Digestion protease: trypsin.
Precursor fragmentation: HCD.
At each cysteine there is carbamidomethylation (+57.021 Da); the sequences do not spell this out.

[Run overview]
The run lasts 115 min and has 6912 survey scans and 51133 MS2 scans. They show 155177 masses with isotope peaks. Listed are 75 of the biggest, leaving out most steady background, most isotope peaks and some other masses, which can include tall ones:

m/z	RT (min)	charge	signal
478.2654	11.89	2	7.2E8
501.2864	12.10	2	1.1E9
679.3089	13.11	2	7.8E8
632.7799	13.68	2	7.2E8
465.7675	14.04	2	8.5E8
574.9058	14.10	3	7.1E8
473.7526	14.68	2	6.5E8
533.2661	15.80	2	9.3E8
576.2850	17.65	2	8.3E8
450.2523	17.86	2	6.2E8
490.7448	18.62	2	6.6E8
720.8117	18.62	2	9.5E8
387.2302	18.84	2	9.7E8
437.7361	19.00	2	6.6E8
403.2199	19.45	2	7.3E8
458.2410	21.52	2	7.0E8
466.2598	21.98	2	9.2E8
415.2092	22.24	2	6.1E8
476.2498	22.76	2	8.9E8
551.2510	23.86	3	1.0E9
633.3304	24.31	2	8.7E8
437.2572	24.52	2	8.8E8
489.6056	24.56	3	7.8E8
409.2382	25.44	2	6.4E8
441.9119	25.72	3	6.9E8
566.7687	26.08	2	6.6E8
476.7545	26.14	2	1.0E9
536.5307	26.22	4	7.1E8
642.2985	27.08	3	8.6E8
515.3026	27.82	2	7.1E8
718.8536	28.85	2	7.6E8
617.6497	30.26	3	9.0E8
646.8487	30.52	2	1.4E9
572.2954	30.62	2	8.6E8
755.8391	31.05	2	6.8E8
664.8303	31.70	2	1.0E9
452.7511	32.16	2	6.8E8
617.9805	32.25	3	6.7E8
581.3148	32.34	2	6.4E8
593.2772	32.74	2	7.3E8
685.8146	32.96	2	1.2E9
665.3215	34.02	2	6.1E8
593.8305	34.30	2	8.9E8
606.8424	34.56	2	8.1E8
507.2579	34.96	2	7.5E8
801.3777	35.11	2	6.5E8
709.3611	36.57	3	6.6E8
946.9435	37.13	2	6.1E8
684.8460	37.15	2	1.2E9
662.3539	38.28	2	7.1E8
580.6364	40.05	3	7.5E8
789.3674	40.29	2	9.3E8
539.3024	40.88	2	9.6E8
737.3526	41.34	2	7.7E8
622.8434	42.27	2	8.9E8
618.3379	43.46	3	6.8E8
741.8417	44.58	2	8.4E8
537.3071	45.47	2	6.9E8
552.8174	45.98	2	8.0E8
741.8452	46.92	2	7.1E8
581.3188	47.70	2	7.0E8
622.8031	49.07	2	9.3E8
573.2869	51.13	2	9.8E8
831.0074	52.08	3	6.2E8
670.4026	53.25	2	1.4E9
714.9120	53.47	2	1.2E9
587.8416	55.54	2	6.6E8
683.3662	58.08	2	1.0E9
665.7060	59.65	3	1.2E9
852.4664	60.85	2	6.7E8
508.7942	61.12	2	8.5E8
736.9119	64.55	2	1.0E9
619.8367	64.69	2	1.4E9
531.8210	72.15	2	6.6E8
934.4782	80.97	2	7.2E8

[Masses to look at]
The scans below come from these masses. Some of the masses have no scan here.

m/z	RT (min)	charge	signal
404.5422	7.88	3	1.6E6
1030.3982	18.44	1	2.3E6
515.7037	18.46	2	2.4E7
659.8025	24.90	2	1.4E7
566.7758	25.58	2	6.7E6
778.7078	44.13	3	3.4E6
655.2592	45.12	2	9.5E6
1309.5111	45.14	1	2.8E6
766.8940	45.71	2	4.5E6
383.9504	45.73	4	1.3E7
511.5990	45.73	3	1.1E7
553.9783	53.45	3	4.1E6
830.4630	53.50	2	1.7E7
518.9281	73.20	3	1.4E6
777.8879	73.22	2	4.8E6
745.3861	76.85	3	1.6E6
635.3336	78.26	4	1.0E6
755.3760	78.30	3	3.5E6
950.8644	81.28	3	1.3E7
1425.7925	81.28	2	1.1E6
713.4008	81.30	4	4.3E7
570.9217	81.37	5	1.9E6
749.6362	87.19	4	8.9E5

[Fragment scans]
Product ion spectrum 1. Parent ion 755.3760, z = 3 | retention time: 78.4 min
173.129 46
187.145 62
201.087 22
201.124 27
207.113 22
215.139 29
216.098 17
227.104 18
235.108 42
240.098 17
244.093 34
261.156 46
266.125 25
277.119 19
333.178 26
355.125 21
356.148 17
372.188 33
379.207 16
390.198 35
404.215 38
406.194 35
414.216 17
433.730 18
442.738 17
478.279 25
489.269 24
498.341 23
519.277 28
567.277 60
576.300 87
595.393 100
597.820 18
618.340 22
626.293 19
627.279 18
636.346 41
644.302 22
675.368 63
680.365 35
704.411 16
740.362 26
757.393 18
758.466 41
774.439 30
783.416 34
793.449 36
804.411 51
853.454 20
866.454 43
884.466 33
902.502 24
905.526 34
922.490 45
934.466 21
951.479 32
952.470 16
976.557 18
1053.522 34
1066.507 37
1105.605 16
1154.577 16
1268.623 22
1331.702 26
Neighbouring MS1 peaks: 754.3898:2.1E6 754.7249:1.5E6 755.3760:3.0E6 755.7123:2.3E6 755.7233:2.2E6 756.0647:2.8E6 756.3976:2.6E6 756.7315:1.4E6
ID: TLENWLLAEQDFEVSVENK
Match probability: 0.99
Peak identities: 187.15 is a2, 215.14 is b2, 261.16 is y2, 372.19 is y3-18, 390.20 is y3, 414.22 is internal NWL, 489.27 is y4, 576.30 is y5, 626.29 is b5-18, 627.28 is b5-17, 644.30 is b5, 675.37 is y6, 740.36 is b6-17, 757.39 is b6, 804.41 is y7, 853.45 is b7-17, 951.48 is y8, 1053.52 is b9-17, 1066.51 is y9

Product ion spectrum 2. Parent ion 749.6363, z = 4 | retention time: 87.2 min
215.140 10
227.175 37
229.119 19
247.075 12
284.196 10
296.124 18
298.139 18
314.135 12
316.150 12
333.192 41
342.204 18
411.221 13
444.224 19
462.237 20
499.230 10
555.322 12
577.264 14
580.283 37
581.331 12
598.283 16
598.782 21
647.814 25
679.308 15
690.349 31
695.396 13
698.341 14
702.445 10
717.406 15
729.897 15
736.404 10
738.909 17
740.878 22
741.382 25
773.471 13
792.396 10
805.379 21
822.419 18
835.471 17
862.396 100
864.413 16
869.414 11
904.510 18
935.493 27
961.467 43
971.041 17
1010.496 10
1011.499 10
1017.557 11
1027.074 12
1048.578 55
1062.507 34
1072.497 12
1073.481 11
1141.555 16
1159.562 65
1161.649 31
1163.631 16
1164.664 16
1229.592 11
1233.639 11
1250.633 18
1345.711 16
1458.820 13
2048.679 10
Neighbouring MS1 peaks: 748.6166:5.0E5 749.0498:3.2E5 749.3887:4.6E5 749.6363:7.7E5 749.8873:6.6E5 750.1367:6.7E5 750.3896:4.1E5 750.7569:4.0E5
ID: LLDNVSVHGILLDSIMDPTVGDLDEWK as its M+1 isotope
Match probability: 0.99
Peak identities: 227.18 is b2, 229.12 is internal LD, 247.08 is internal MD, 284.20 is internal GIL, 296.12 is internal DPT-18, 298.14 is internal LDS-18, 314.14 is internal DPT, 316.15 is internal LDS, 333.19 is y2, 342.20 is b3, 444.22 is y3-18, 462.24 is y3, 555.32 is b5, 577.26 is y4, 580.28 is y10^2, 581.33 is b11^2, 690.35 is y5, 695.40 is b13^2, 729.90 is b14-18^2, 738.91 is b14^2, 805.38 is y6, 862.40 is y7, 935.49 is b9, 961.47 is y8, 1048.58 is b10, 1062.51 is y9, 1141.56 is y10-18, 1159.56 is y10, 1161.65 is b11, 1458.82 is b14-18

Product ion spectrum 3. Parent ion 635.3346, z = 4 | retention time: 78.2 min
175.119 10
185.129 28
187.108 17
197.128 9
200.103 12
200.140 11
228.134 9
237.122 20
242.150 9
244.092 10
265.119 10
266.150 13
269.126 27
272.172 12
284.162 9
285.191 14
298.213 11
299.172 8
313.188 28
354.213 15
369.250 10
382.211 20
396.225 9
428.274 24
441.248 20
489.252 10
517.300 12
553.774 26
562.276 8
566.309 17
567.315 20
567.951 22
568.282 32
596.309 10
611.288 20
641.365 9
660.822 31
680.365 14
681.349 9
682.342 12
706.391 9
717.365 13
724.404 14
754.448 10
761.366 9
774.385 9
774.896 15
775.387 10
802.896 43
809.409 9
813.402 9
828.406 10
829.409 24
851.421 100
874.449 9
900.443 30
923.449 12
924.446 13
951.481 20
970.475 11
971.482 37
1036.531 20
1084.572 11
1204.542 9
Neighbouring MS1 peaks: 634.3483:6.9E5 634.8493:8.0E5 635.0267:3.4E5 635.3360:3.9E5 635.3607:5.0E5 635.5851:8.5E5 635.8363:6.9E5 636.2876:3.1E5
ID: AAGLQPVSIPGNLVDEFWTDRPR
Match probability: 0.99
Peak identities: 175.12 is y1, 187.11 is internal VS, 197.13 is internal PV, 200.10 is b3, 200.14 is internal NL-28, 228.13 is internal NL, 242.15 is internal LQ, 266.15 is internal PVS-18, 269.13 is internal PGN, 272.17 is y2, 284.16 is internal PVS, 285.19 is a4, 299.17 is internal GLQ, 313.19 is b4, 382.21 is internal IPGN, 396.23 is internal GLQP, 428.27 is y3, 441.25 is b5, 489.25 is y7^2, 553.77 is y8^2, 567.95 is y14^3, 568.28 is y14^3 iso1, 596.31 is internal PGNLVD, 611.29 is y9^2, 660.82 is y10^2, 706.39 is b8-18, 717.37 is y11^2, 724.40 is b8, 774.39 is y12^2, 802.90 is y13^2, 813.40 is y6-17, 851.42 is y14^2, 951.48 is y16^2, 1204.54 is y9-17

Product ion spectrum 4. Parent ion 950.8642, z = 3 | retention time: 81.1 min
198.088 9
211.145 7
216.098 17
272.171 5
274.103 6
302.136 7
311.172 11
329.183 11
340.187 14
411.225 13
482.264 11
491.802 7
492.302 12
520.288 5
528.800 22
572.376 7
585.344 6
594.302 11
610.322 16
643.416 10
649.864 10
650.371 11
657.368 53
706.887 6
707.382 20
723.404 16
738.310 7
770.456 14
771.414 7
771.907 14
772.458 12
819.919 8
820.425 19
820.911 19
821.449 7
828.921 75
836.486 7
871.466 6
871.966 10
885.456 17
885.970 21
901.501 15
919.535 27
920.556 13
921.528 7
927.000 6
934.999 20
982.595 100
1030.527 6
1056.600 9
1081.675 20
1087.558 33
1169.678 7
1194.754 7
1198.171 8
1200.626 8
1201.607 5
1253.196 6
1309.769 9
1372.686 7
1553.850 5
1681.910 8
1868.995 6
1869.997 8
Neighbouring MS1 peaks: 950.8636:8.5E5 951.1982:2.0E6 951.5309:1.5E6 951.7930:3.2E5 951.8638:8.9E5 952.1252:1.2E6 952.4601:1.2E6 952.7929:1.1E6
ID: NTIQHILVHIENEDIVPLEAAQLLK
Match probability: 0.99
Peak identities: 198.09 is b2-18, 211.15 is internal PL, 216.10 is b2, 311.17 is b3-18, 329.18 is b3, 340.19 is internal PLE, 411.23 is internal PLEA, 482.26 is internal PLEAA, 491.80 is y9^2, 520.29 is b9-17^2, 528.80 is b9^2, 572.38 is y5, 585.34 is b10^2, 594.30 is b5, 610.32 is internal PLEAAQ, 643.42 is y6, 649.86 is b11^2, 650.37 is b11^2 iso1, 706.89 is b12^2, 707.38 is b6, 771.41 is b13^2, 772.46 is y7, 819.92 is b14-18^2, 828.92 is b14^2, 885.46 is b15^2, 919.54 is b8, 935.00 is b16^2, 982.60 is y9, 1056.60 is b9, 1081.68 is y10, 1169.68 is b10, 1194.75 is y11, 1253.20 is y22-17^2, 1309.77 is y12, 1681.91 is y15, 1869.00 is b16, 1870.00 is b16 iso1

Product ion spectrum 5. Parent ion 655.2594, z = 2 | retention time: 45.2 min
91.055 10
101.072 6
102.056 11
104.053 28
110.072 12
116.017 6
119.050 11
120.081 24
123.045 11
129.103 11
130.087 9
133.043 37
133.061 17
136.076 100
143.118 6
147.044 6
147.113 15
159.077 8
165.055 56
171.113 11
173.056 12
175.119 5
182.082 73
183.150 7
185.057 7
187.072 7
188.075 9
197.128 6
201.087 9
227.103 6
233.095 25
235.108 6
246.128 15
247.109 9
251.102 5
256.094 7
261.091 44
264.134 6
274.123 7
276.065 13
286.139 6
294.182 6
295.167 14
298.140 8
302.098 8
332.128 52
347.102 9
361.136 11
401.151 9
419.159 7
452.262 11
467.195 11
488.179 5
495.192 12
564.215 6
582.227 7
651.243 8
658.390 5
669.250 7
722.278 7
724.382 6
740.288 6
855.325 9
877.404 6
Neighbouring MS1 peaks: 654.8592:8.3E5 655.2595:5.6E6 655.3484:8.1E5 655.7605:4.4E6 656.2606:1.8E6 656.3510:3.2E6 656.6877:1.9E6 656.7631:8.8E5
ID: MEAYSSADCLY
Match probability: 0.99
Peak identities: 102.06 is imm E, 104.05 is imm M, 133.04 is imm C(cam), 136.08 is imm Y, 159.08 is internal SA, 182.08 is y1, 187.07 is internal AD, 201.09 is internal EA, 233.10 is a2, 235.11 is internal AY, 246.13 is internal CL-28, 251.10 is internal YS, 261.09 is b2, 274.12 is internal CL, 276.07 is internal DC, 295.17 is y2, 332.13 is b3, 347.10 is internal ADC, 361.14 is internal SSAD, 467.20 is a4, 495.19 is b4, 564.22 is b5-18, 582.23 is b5, 651.24 is b6-18, 669.25 is b6, 722.28 is b7-18, 740.29 is b7, 855.33 is b8

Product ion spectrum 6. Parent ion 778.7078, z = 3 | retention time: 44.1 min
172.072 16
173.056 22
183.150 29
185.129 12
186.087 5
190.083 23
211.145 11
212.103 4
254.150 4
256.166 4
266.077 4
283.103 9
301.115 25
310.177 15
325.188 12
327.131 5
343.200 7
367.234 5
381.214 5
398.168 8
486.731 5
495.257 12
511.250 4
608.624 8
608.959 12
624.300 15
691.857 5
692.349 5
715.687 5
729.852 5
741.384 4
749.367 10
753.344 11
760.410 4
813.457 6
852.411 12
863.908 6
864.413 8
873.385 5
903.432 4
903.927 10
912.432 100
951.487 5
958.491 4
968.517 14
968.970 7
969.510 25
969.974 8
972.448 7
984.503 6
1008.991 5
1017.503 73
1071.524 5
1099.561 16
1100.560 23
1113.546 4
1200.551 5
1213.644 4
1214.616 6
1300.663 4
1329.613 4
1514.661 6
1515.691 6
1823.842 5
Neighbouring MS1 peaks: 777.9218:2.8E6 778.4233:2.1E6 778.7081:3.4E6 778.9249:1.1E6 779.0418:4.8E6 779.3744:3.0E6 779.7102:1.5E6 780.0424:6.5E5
ID: DGQPLPNDDRFQVVEEGGAYK
Match probability: 0.99
Peak identities: 173.06 is b2, 183.15 is internal PL-28, 186.09 is internal GQ, 211.15 is internal PL, 212.10 is internal PN, 283.10 is b3-18, 301.12 is b3, 310.18 is y2, 325.19 is internal LPN, 327.13 is internal PND, 381.21 is y3, 398.17 is b4, 495.26 is y5, 511.25 is b5, 624.30 is y6, 691.86 is y12^2, 749.37 is y13^2, 753.34 is y7, 852.41 is y8, 863.91 is y15^2, 864.41 is y15^2 iso1, 903.43 is y16-18^2, 903.93 is y16-17^2, 912.43 is y16^2, 951.49 is y9, 968.97 is y17^2, 1008.99 is y18-17^2, 1017.50 is y18^2, 1823.84 is y16

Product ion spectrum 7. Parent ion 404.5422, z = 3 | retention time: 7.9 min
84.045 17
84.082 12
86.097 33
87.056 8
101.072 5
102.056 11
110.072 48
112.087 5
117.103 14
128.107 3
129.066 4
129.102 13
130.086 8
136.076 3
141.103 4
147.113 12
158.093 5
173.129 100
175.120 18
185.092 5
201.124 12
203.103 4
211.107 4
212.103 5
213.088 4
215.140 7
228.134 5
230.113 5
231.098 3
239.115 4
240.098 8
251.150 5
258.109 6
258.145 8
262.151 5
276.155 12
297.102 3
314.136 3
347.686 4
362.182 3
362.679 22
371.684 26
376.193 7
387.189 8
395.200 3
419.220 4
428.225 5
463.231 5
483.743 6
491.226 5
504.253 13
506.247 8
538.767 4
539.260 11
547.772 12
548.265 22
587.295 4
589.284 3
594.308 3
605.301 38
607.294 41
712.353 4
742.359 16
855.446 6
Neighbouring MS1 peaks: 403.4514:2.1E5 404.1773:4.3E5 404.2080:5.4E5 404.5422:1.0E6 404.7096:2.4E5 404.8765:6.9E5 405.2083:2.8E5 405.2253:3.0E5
ID: VQEIHTQNSR
Match probability: 0.99
Peak identities: 84.05 is imm E-18, 86.10 is imm L/I, 87.06 is imm N, 101.07 is imm Q, 102.06 is imm E, 110.07 is imm H, 112.09 is imm R-17, 158.09 is y1-17, 175.12 is y1, 211.11 is b2-17, 212.10 is internal TQ-18, 228.13 is b2, 230.11 is internal TQ, 239.12 is internal HT, 240.10 is internal QE-18, 251.15 is internal IH, 258.11 is internal QE, 262.15 is y2, 362.68 is y6-18^2, 371.68 is y6^2, 376.19 is y3, 419.22 is y7-18^2, 428.23 is y7^2, 483.74 is y8-18^2, 504.25 is y4, 547.77 is y9-18^2, 548.27 is y9-17^2, 587.30 is y5-18, 605.30 is y5, 742.36 is y6, 855.45 is y7

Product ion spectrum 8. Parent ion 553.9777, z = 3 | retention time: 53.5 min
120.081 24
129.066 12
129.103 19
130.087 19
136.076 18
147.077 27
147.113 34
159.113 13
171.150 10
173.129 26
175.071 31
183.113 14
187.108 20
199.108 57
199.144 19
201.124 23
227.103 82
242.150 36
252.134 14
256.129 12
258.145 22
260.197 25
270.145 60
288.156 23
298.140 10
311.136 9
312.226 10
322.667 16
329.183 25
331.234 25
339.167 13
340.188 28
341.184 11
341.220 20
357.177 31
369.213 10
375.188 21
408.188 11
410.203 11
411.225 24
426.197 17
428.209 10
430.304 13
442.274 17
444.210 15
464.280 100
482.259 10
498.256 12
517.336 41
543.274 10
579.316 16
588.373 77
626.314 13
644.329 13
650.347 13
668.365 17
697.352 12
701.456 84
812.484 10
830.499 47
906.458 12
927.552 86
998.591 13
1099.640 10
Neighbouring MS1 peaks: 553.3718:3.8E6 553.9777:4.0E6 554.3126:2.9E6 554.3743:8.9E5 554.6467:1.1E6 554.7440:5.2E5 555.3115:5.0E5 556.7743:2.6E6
ID: SSLSSVTAPELASVAIK
Match probability: 0.99
Peak identities: 129.10 is y1-18, 130.09 is y1-17, 147.08 is a2, 147.11 is y1, 159.11 is internal SV-28, 173.13 is internal SL-28, 175.07 is b2, 183.11 is internal SL-18, 187.11 is internal SV, 199.11 is internal PE-28, 201.12 is internal SL, 227.10 is internal PE, 258.15 is internal ASV, 260.20 is y2, 270.15 is b3-18, 288.16 is b3, 298.14 is internal APE, 329.18 is internal ASVA, 331.23 is y3, 340.19 is internal PEL, 357.18 is b4-18, 369.21 is internal VTAP, 375.19 is b4, 411.23 is internal APEL, 430.30 is y4, 444.21 is b5-18, 464.28 is y9^2, 498.26 is internal PELAS, 517.34 is y5, 543.27 is b6-18, 588.37 is y6, 644.33 is b7-18, 701.46 is y7, 812.48 is y8-18, 830.50 is y8, 927.55 is y9, 998.59 is y10, 1099.64 is y11

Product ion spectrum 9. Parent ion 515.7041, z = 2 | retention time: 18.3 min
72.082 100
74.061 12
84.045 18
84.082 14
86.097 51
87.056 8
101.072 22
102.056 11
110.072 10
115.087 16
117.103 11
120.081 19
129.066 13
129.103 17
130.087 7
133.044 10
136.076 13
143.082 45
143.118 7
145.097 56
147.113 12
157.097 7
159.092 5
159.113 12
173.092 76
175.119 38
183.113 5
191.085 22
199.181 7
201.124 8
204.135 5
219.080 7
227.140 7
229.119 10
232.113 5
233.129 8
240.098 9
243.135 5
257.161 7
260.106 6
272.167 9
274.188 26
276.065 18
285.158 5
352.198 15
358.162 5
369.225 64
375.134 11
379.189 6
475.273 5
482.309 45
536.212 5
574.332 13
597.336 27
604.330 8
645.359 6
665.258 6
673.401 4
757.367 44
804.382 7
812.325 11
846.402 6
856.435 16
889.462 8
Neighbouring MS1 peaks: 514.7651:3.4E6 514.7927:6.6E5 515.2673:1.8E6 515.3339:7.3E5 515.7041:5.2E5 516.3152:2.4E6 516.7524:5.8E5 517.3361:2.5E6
ID: SMFEDCNK
Match probability: 0.90
Peak identities: 84.05 is imm E-18, 84.08 is imm K-17, 87.06 is imm N, 102.06 is imm E, 120.08 is imm F, 129.10 is y1-18, 130.09 is y1-17, 133.04 is imm C(cam), 147.11 is y1, 191.09 is a2, 219.08 is b2, 536.21 is y4, 665.26 is y5, 812.33 is y6
Apparently also in the isolation window: TAVCDIPPR, 2+, precursor 514.77. Ions: 173.09 is b2, 175.12 is y1, 369.23 is y3, 482.31 is y4, 597.34 is y5, 757.37 is y6, 856.44 is y7

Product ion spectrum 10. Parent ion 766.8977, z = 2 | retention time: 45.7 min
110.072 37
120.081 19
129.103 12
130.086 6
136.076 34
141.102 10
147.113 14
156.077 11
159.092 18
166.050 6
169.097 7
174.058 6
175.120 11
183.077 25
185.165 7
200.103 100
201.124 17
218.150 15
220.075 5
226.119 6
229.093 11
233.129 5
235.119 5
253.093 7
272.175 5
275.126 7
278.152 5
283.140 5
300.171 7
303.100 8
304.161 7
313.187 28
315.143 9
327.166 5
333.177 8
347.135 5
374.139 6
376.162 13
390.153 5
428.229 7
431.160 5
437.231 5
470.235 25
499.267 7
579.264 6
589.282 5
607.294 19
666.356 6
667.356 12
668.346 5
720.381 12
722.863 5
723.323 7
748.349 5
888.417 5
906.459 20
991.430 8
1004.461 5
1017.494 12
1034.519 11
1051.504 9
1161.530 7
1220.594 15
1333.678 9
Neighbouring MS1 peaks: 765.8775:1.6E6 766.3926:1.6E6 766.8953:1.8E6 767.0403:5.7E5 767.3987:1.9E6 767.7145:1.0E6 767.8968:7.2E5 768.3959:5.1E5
ID: AQLWQWLHHDAK
Match probability: 0.90
Peak identities: 110.07 is imm H, 129.10 is y1-18, 130.09 is y1-17, 147.11 is y1, 159.09 is imm W, 183.08 is b2-17, 200.10 is b2, 201.12 is y2-17, 218.15 is y2, 253.09 is internal HD, 272.18 is internal LW-28, 275.13 is internal HH, 300.17 is internal LW, 313.19 is b3, 315.14 is internal WQ, 333.18 is y3, 390.15 is internal HHD, 428.23 is internal QLW, 437.23 is internal WLH, 470.24 is y4, 499.27 is b4, 589.28 is y5-18, 607.29 is y5, 720.38 is y6, 722.86 is y11-17^2, 906.46 is y7, 1017.49 is y8-17, 1034.52 is y8, 1220.59 is y9, 1333.68 is y10

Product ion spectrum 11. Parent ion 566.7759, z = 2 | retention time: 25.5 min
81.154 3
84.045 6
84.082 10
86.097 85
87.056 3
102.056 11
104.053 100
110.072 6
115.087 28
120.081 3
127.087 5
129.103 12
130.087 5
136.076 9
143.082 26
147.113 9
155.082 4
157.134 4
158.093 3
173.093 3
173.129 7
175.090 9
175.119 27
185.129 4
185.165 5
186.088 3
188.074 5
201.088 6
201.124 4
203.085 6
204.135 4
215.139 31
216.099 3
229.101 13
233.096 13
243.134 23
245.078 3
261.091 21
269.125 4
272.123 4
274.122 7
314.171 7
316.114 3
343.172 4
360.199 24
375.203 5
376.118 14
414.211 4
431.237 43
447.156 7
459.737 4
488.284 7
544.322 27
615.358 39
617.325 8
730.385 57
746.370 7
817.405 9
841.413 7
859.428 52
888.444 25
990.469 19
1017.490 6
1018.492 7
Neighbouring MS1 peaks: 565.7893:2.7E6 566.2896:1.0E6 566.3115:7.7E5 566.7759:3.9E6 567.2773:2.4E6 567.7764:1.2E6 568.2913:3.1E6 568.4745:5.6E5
ID: AAMEDALAGQR
Match probability: 0.99
Peak identities: 84.05 is imm E-18, 86.10 is imm L/I, 102.06 is imm E, 104.05 is imm M, 115.09 is a2, 143.08 is b2, 157.13 is internal AL-28, 158.09 is y1-17, 175.09 is internal AM-28, 175.12 is y1, 185.13 is internal AL, 186.09 is internal GQ, 203.09 is internal AM, 233.10 is internal ME-28, 245.08 is internal ED, 261.09 is internal ME, 274.12 is b3, 316.11 is internal EDA, 343.17 is y3-17, 360.20 is y3, 376.12 is internal MED, 414.21 is y4-17, 431.24 is y4, 447.16 is internal AMED, 544.32 is y5, 615.36 is y6, 730.39 is y7, 841.41 is y8-18, 859.43 is y8, 990.47 is y9
Apparently also in the isolation window: IEAAEEIAER, 2+, precursor 565.79. Ions: 243.13 is b2, 314.17 is b3, 488.28 is y4, 617.33 is y5, 746.37 is y6, 817.41 is y7, 888.44 is y8, 1017.49 is y9

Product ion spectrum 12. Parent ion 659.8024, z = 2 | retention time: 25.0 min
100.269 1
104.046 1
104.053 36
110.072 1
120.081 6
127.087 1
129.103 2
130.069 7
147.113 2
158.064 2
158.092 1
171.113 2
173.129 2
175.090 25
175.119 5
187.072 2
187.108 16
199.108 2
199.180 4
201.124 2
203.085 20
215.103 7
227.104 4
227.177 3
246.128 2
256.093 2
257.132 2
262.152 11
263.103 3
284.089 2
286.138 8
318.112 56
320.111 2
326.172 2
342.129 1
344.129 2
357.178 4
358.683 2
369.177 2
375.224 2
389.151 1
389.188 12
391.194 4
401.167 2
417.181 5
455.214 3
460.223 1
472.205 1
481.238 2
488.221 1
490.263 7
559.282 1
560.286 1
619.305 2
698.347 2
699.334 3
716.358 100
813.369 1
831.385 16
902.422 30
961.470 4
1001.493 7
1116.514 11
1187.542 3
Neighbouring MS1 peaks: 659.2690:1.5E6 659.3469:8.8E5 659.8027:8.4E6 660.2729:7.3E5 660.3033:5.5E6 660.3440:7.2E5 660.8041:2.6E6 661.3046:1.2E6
ID: MADVADPEVESR
Match probability: 0.99
Peak identities: 104.05 is imm M, 158.09 is y1-17, 171.11 is internal VA, 175.09 is a2, 175.12 is y1, 187.07 is internal AD, 187.11 is internal DV-28, 199.11 is internal PE-28, 203.09 is b2, 215.10 is internal DV, 227.10 is internal PE, 262.15 is y2, 286.14 is internal ADV, 318.11 is b3, 326.17 is internal PEV, 342.13 is internal DPE, 357.18 is internal ADVA, 358.68 is y6^2, 389.19 is a4, 391.19 is y3, 401.17 is internal DVAD, 417.18 is b4, 455.21 is internal PEVE, 460.22 is a5, 488.22 is b5, 490.26 is y4, 619.31 is y5, 698.35 is y6-18, 699.33 is y6-17, 716.36 is y6, 813.37 is y7-18, 831.39 is y7, 902.42 is y8, 1001.49 is y9, 1116.51 is y10

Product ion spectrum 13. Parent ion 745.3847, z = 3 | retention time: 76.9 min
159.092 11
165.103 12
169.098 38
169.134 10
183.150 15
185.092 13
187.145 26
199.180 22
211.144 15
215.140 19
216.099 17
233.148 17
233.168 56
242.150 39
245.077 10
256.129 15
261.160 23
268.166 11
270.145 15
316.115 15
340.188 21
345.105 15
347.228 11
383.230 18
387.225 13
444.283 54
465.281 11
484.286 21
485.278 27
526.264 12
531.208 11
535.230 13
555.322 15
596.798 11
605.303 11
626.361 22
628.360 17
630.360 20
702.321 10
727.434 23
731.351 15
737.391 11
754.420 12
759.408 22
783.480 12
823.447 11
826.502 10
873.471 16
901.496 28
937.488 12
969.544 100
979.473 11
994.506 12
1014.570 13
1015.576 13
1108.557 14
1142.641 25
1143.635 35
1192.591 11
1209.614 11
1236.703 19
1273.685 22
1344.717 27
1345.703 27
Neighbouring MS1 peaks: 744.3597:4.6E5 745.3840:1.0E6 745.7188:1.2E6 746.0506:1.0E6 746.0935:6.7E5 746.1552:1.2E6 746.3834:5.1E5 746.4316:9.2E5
ID: FLNTDEAVAMGALFQAAHLSK
Match probability: 0.99
Peak identities: 233.17 is a2, 242.15 is internal AVA, 261.16 is b2, 316.12 is internal DEA, 347.23 is y3, 484.29 is y4, 555.32 is y5, 626.36 is y6, 702.32 is b6-18, 737.39 is y7-17, 754.42 is y7, 901.50 is y8, 1014.57 is y9, 1015.58 is y9 iso1, 1142.64 is y11, 1143.64 is y11 iso1, 1273.69 is y12, 1344.72 is y13

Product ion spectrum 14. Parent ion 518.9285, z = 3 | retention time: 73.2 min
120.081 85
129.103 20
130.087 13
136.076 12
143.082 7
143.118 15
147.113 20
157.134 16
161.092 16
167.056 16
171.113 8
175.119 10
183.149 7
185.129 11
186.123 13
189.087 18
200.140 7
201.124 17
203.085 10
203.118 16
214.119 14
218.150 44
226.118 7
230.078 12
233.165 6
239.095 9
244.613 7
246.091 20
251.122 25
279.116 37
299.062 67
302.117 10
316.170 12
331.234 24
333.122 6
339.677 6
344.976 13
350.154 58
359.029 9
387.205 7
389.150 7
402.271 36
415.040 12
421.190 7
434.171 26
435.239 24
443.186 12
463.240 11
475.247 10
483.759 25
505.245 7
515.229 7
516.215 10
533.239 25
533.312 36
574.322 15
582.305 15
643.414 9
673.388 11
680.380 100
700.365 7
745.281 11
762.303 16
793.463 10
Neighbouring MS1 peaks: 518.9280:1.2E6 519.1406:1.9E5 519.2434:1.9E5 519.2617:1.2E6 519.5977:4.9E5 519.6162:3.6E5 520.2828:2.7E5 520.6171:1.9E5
ID: TSMNVNDIFMAIAK
Match probability: 0.99
Peak identities: 120.08 is imm F, 129.10 is y1-18, 130.09 is y1-17, 147.11 is y1, 157.13 is internal AI-28, 161.09 is a2, 185.13 is internal AI, 186.12 is internal NV-28, 189.09 is b2, 200.14 is y2-18, 201.12 is y2-17, 203.09 is internal MA, 214.12 is internal NV, 218.15 is y2, 230.08 is internal ND, 246.09 is internal MN, 251.12 is internal FM-28, 279.12 is internal FM, 302.12 is b3-18, 316.17 is internal MAI, 331.23 is y3, 333.12 is internal SMN, 350.15 is internal FMA, 387.21 is internal MAIA, 402.27 is y4, 434.17 is b4, 443.19 is internal NVND, 463.24 is internal IFMA, 505.25 is a5, 515.23 is b5-18, 516.22 is b5-17, 533.24 is b5, 533.31 is y5, 680.38 is y6, 745.28 is b7-17, 762.30 is b7, 793.46 is y7

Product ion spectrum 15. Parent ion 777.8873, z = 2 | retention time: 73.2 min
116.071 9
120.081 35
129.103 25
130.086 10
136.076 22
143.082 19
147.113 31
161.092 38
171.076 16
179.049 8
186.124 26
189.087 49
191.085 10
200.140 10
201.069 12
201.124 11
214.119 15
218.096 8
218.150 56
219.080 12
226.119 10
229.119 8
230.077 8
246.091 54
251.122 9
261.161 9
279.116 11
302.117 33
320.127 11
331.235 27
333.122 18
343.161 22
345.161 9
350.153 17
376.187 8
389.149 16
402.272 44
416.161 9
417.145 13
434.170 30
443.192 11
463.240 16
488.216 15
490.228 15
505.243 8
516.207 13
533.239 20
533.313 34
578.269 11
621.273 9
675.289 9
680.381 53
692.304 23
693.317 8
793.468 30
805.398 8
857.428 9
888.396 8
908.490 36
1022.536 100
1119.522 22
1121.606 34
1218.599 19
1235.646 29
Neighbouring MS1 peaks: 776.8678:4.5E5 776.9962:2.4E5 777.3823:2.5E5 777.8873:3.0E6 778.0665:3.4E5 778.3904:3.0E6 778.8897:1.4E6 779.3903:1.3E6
Same neutral mass as scan 14, in a different charge state and at about the same time. Shared peaks include that scan's b5, y1, y2, y3, y4, y5, y6 and y7.
ID: TSMNVNDIFMAIAK
Match probability: 0.99
Peak identities: 120.08 is imm F, 129.10 is y1-18, 130.09 is y1-17, 147.11 is y1, 161.09 is a2, 171.08 is b2-18, 186.12 is internal NV-28, 189.09 is b2, 191.09 is internal SM-28, 200.14 is y2-18, 201.07 is internal SM-18, 201.12 is y2-17, 214.12 is internal NV, 218.10 is internal MN-28, 218.15 is y2, 219.08 is internal SM, 229.12 is internal DI, 230.08 is internal ND, 246.09 is internal MN, 251.12 is internal FM-28, 261.16 is internal IF, 279.12 is internal FM, 302.12 is b3-18, 320.13 is b3, 331.24 is y3, 333.12 is internal SMN, 343.16 is internal NDI, 345.16 is internal MNV, 350.15 is internal FMA, 376.19 is internal DIF, 402.27 is y4, 416.16 is b4-18, 417.15 is b4-17, 434.17 is b4, 443.19 is internal NVND, 463.24 is internal IFMA, 490.23 is internal NDIF, 505.24 is a5, 533.24 is b5, 533.31 is y5, 680.38 is y6, 793.47 is y7, 908.49 is y8, 1022.54 is y9, 1121.61 is y10, 1235.65 is y11

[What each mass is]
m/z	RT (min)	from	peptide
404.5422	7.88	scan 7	VQEIHTQNSR
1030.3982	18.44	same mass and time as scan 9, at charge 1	SMFEDCNK
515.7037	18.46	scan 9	SMFEDCNK
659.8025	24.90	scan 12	MADVADPEVESR
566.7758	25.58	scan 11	AAMEDALAGQR
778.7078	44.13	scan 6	DGQPLPNDDRFQVVEEGGAYK
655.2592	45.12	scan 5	MEAYSSADCLY
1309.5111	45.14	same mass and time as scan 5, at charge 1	MEAYSSADCLY
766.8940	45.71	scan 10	AQLWQWLHHDAK
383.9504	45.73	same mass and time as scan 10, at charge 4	AQLWQWLHHDAK
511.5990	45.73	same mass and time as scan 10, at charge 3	AQLWQWLHHDAK
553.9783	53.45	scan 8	SSLSSVTAPELASVAIK
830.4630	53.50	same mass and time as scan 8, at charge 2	SSLSSVTAPELASVAIK
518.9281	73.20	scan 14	TSMNVNDIFMAIAK
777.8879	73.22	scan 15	TSMNVNDIFMAIAK
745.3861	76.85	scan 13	FLNTDEAVAMGALFQAAHLSK
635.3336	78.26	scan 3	AAGLQPVSIPGNLVDEFWTDRPR
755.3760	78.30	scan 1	TLENWLLAEQDFEVSVENK
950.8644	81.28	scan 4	NTIQHILVHIENEDIVPLEAAQLLK
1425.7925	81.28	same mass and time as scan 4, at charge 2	NTIQHILVHIENEDIVPLEAAQLLK
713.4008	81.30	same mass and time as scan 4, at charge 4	NTIQHILVHIENEDIVPLEAAQLLK
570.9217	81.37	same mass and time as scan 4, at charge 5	NTIQHILVHIENEDIVPLEAAQLLK
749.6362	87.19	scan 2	LLDNVSVHGILLDSIMDPTVGDLDEWK as its M+1 isotope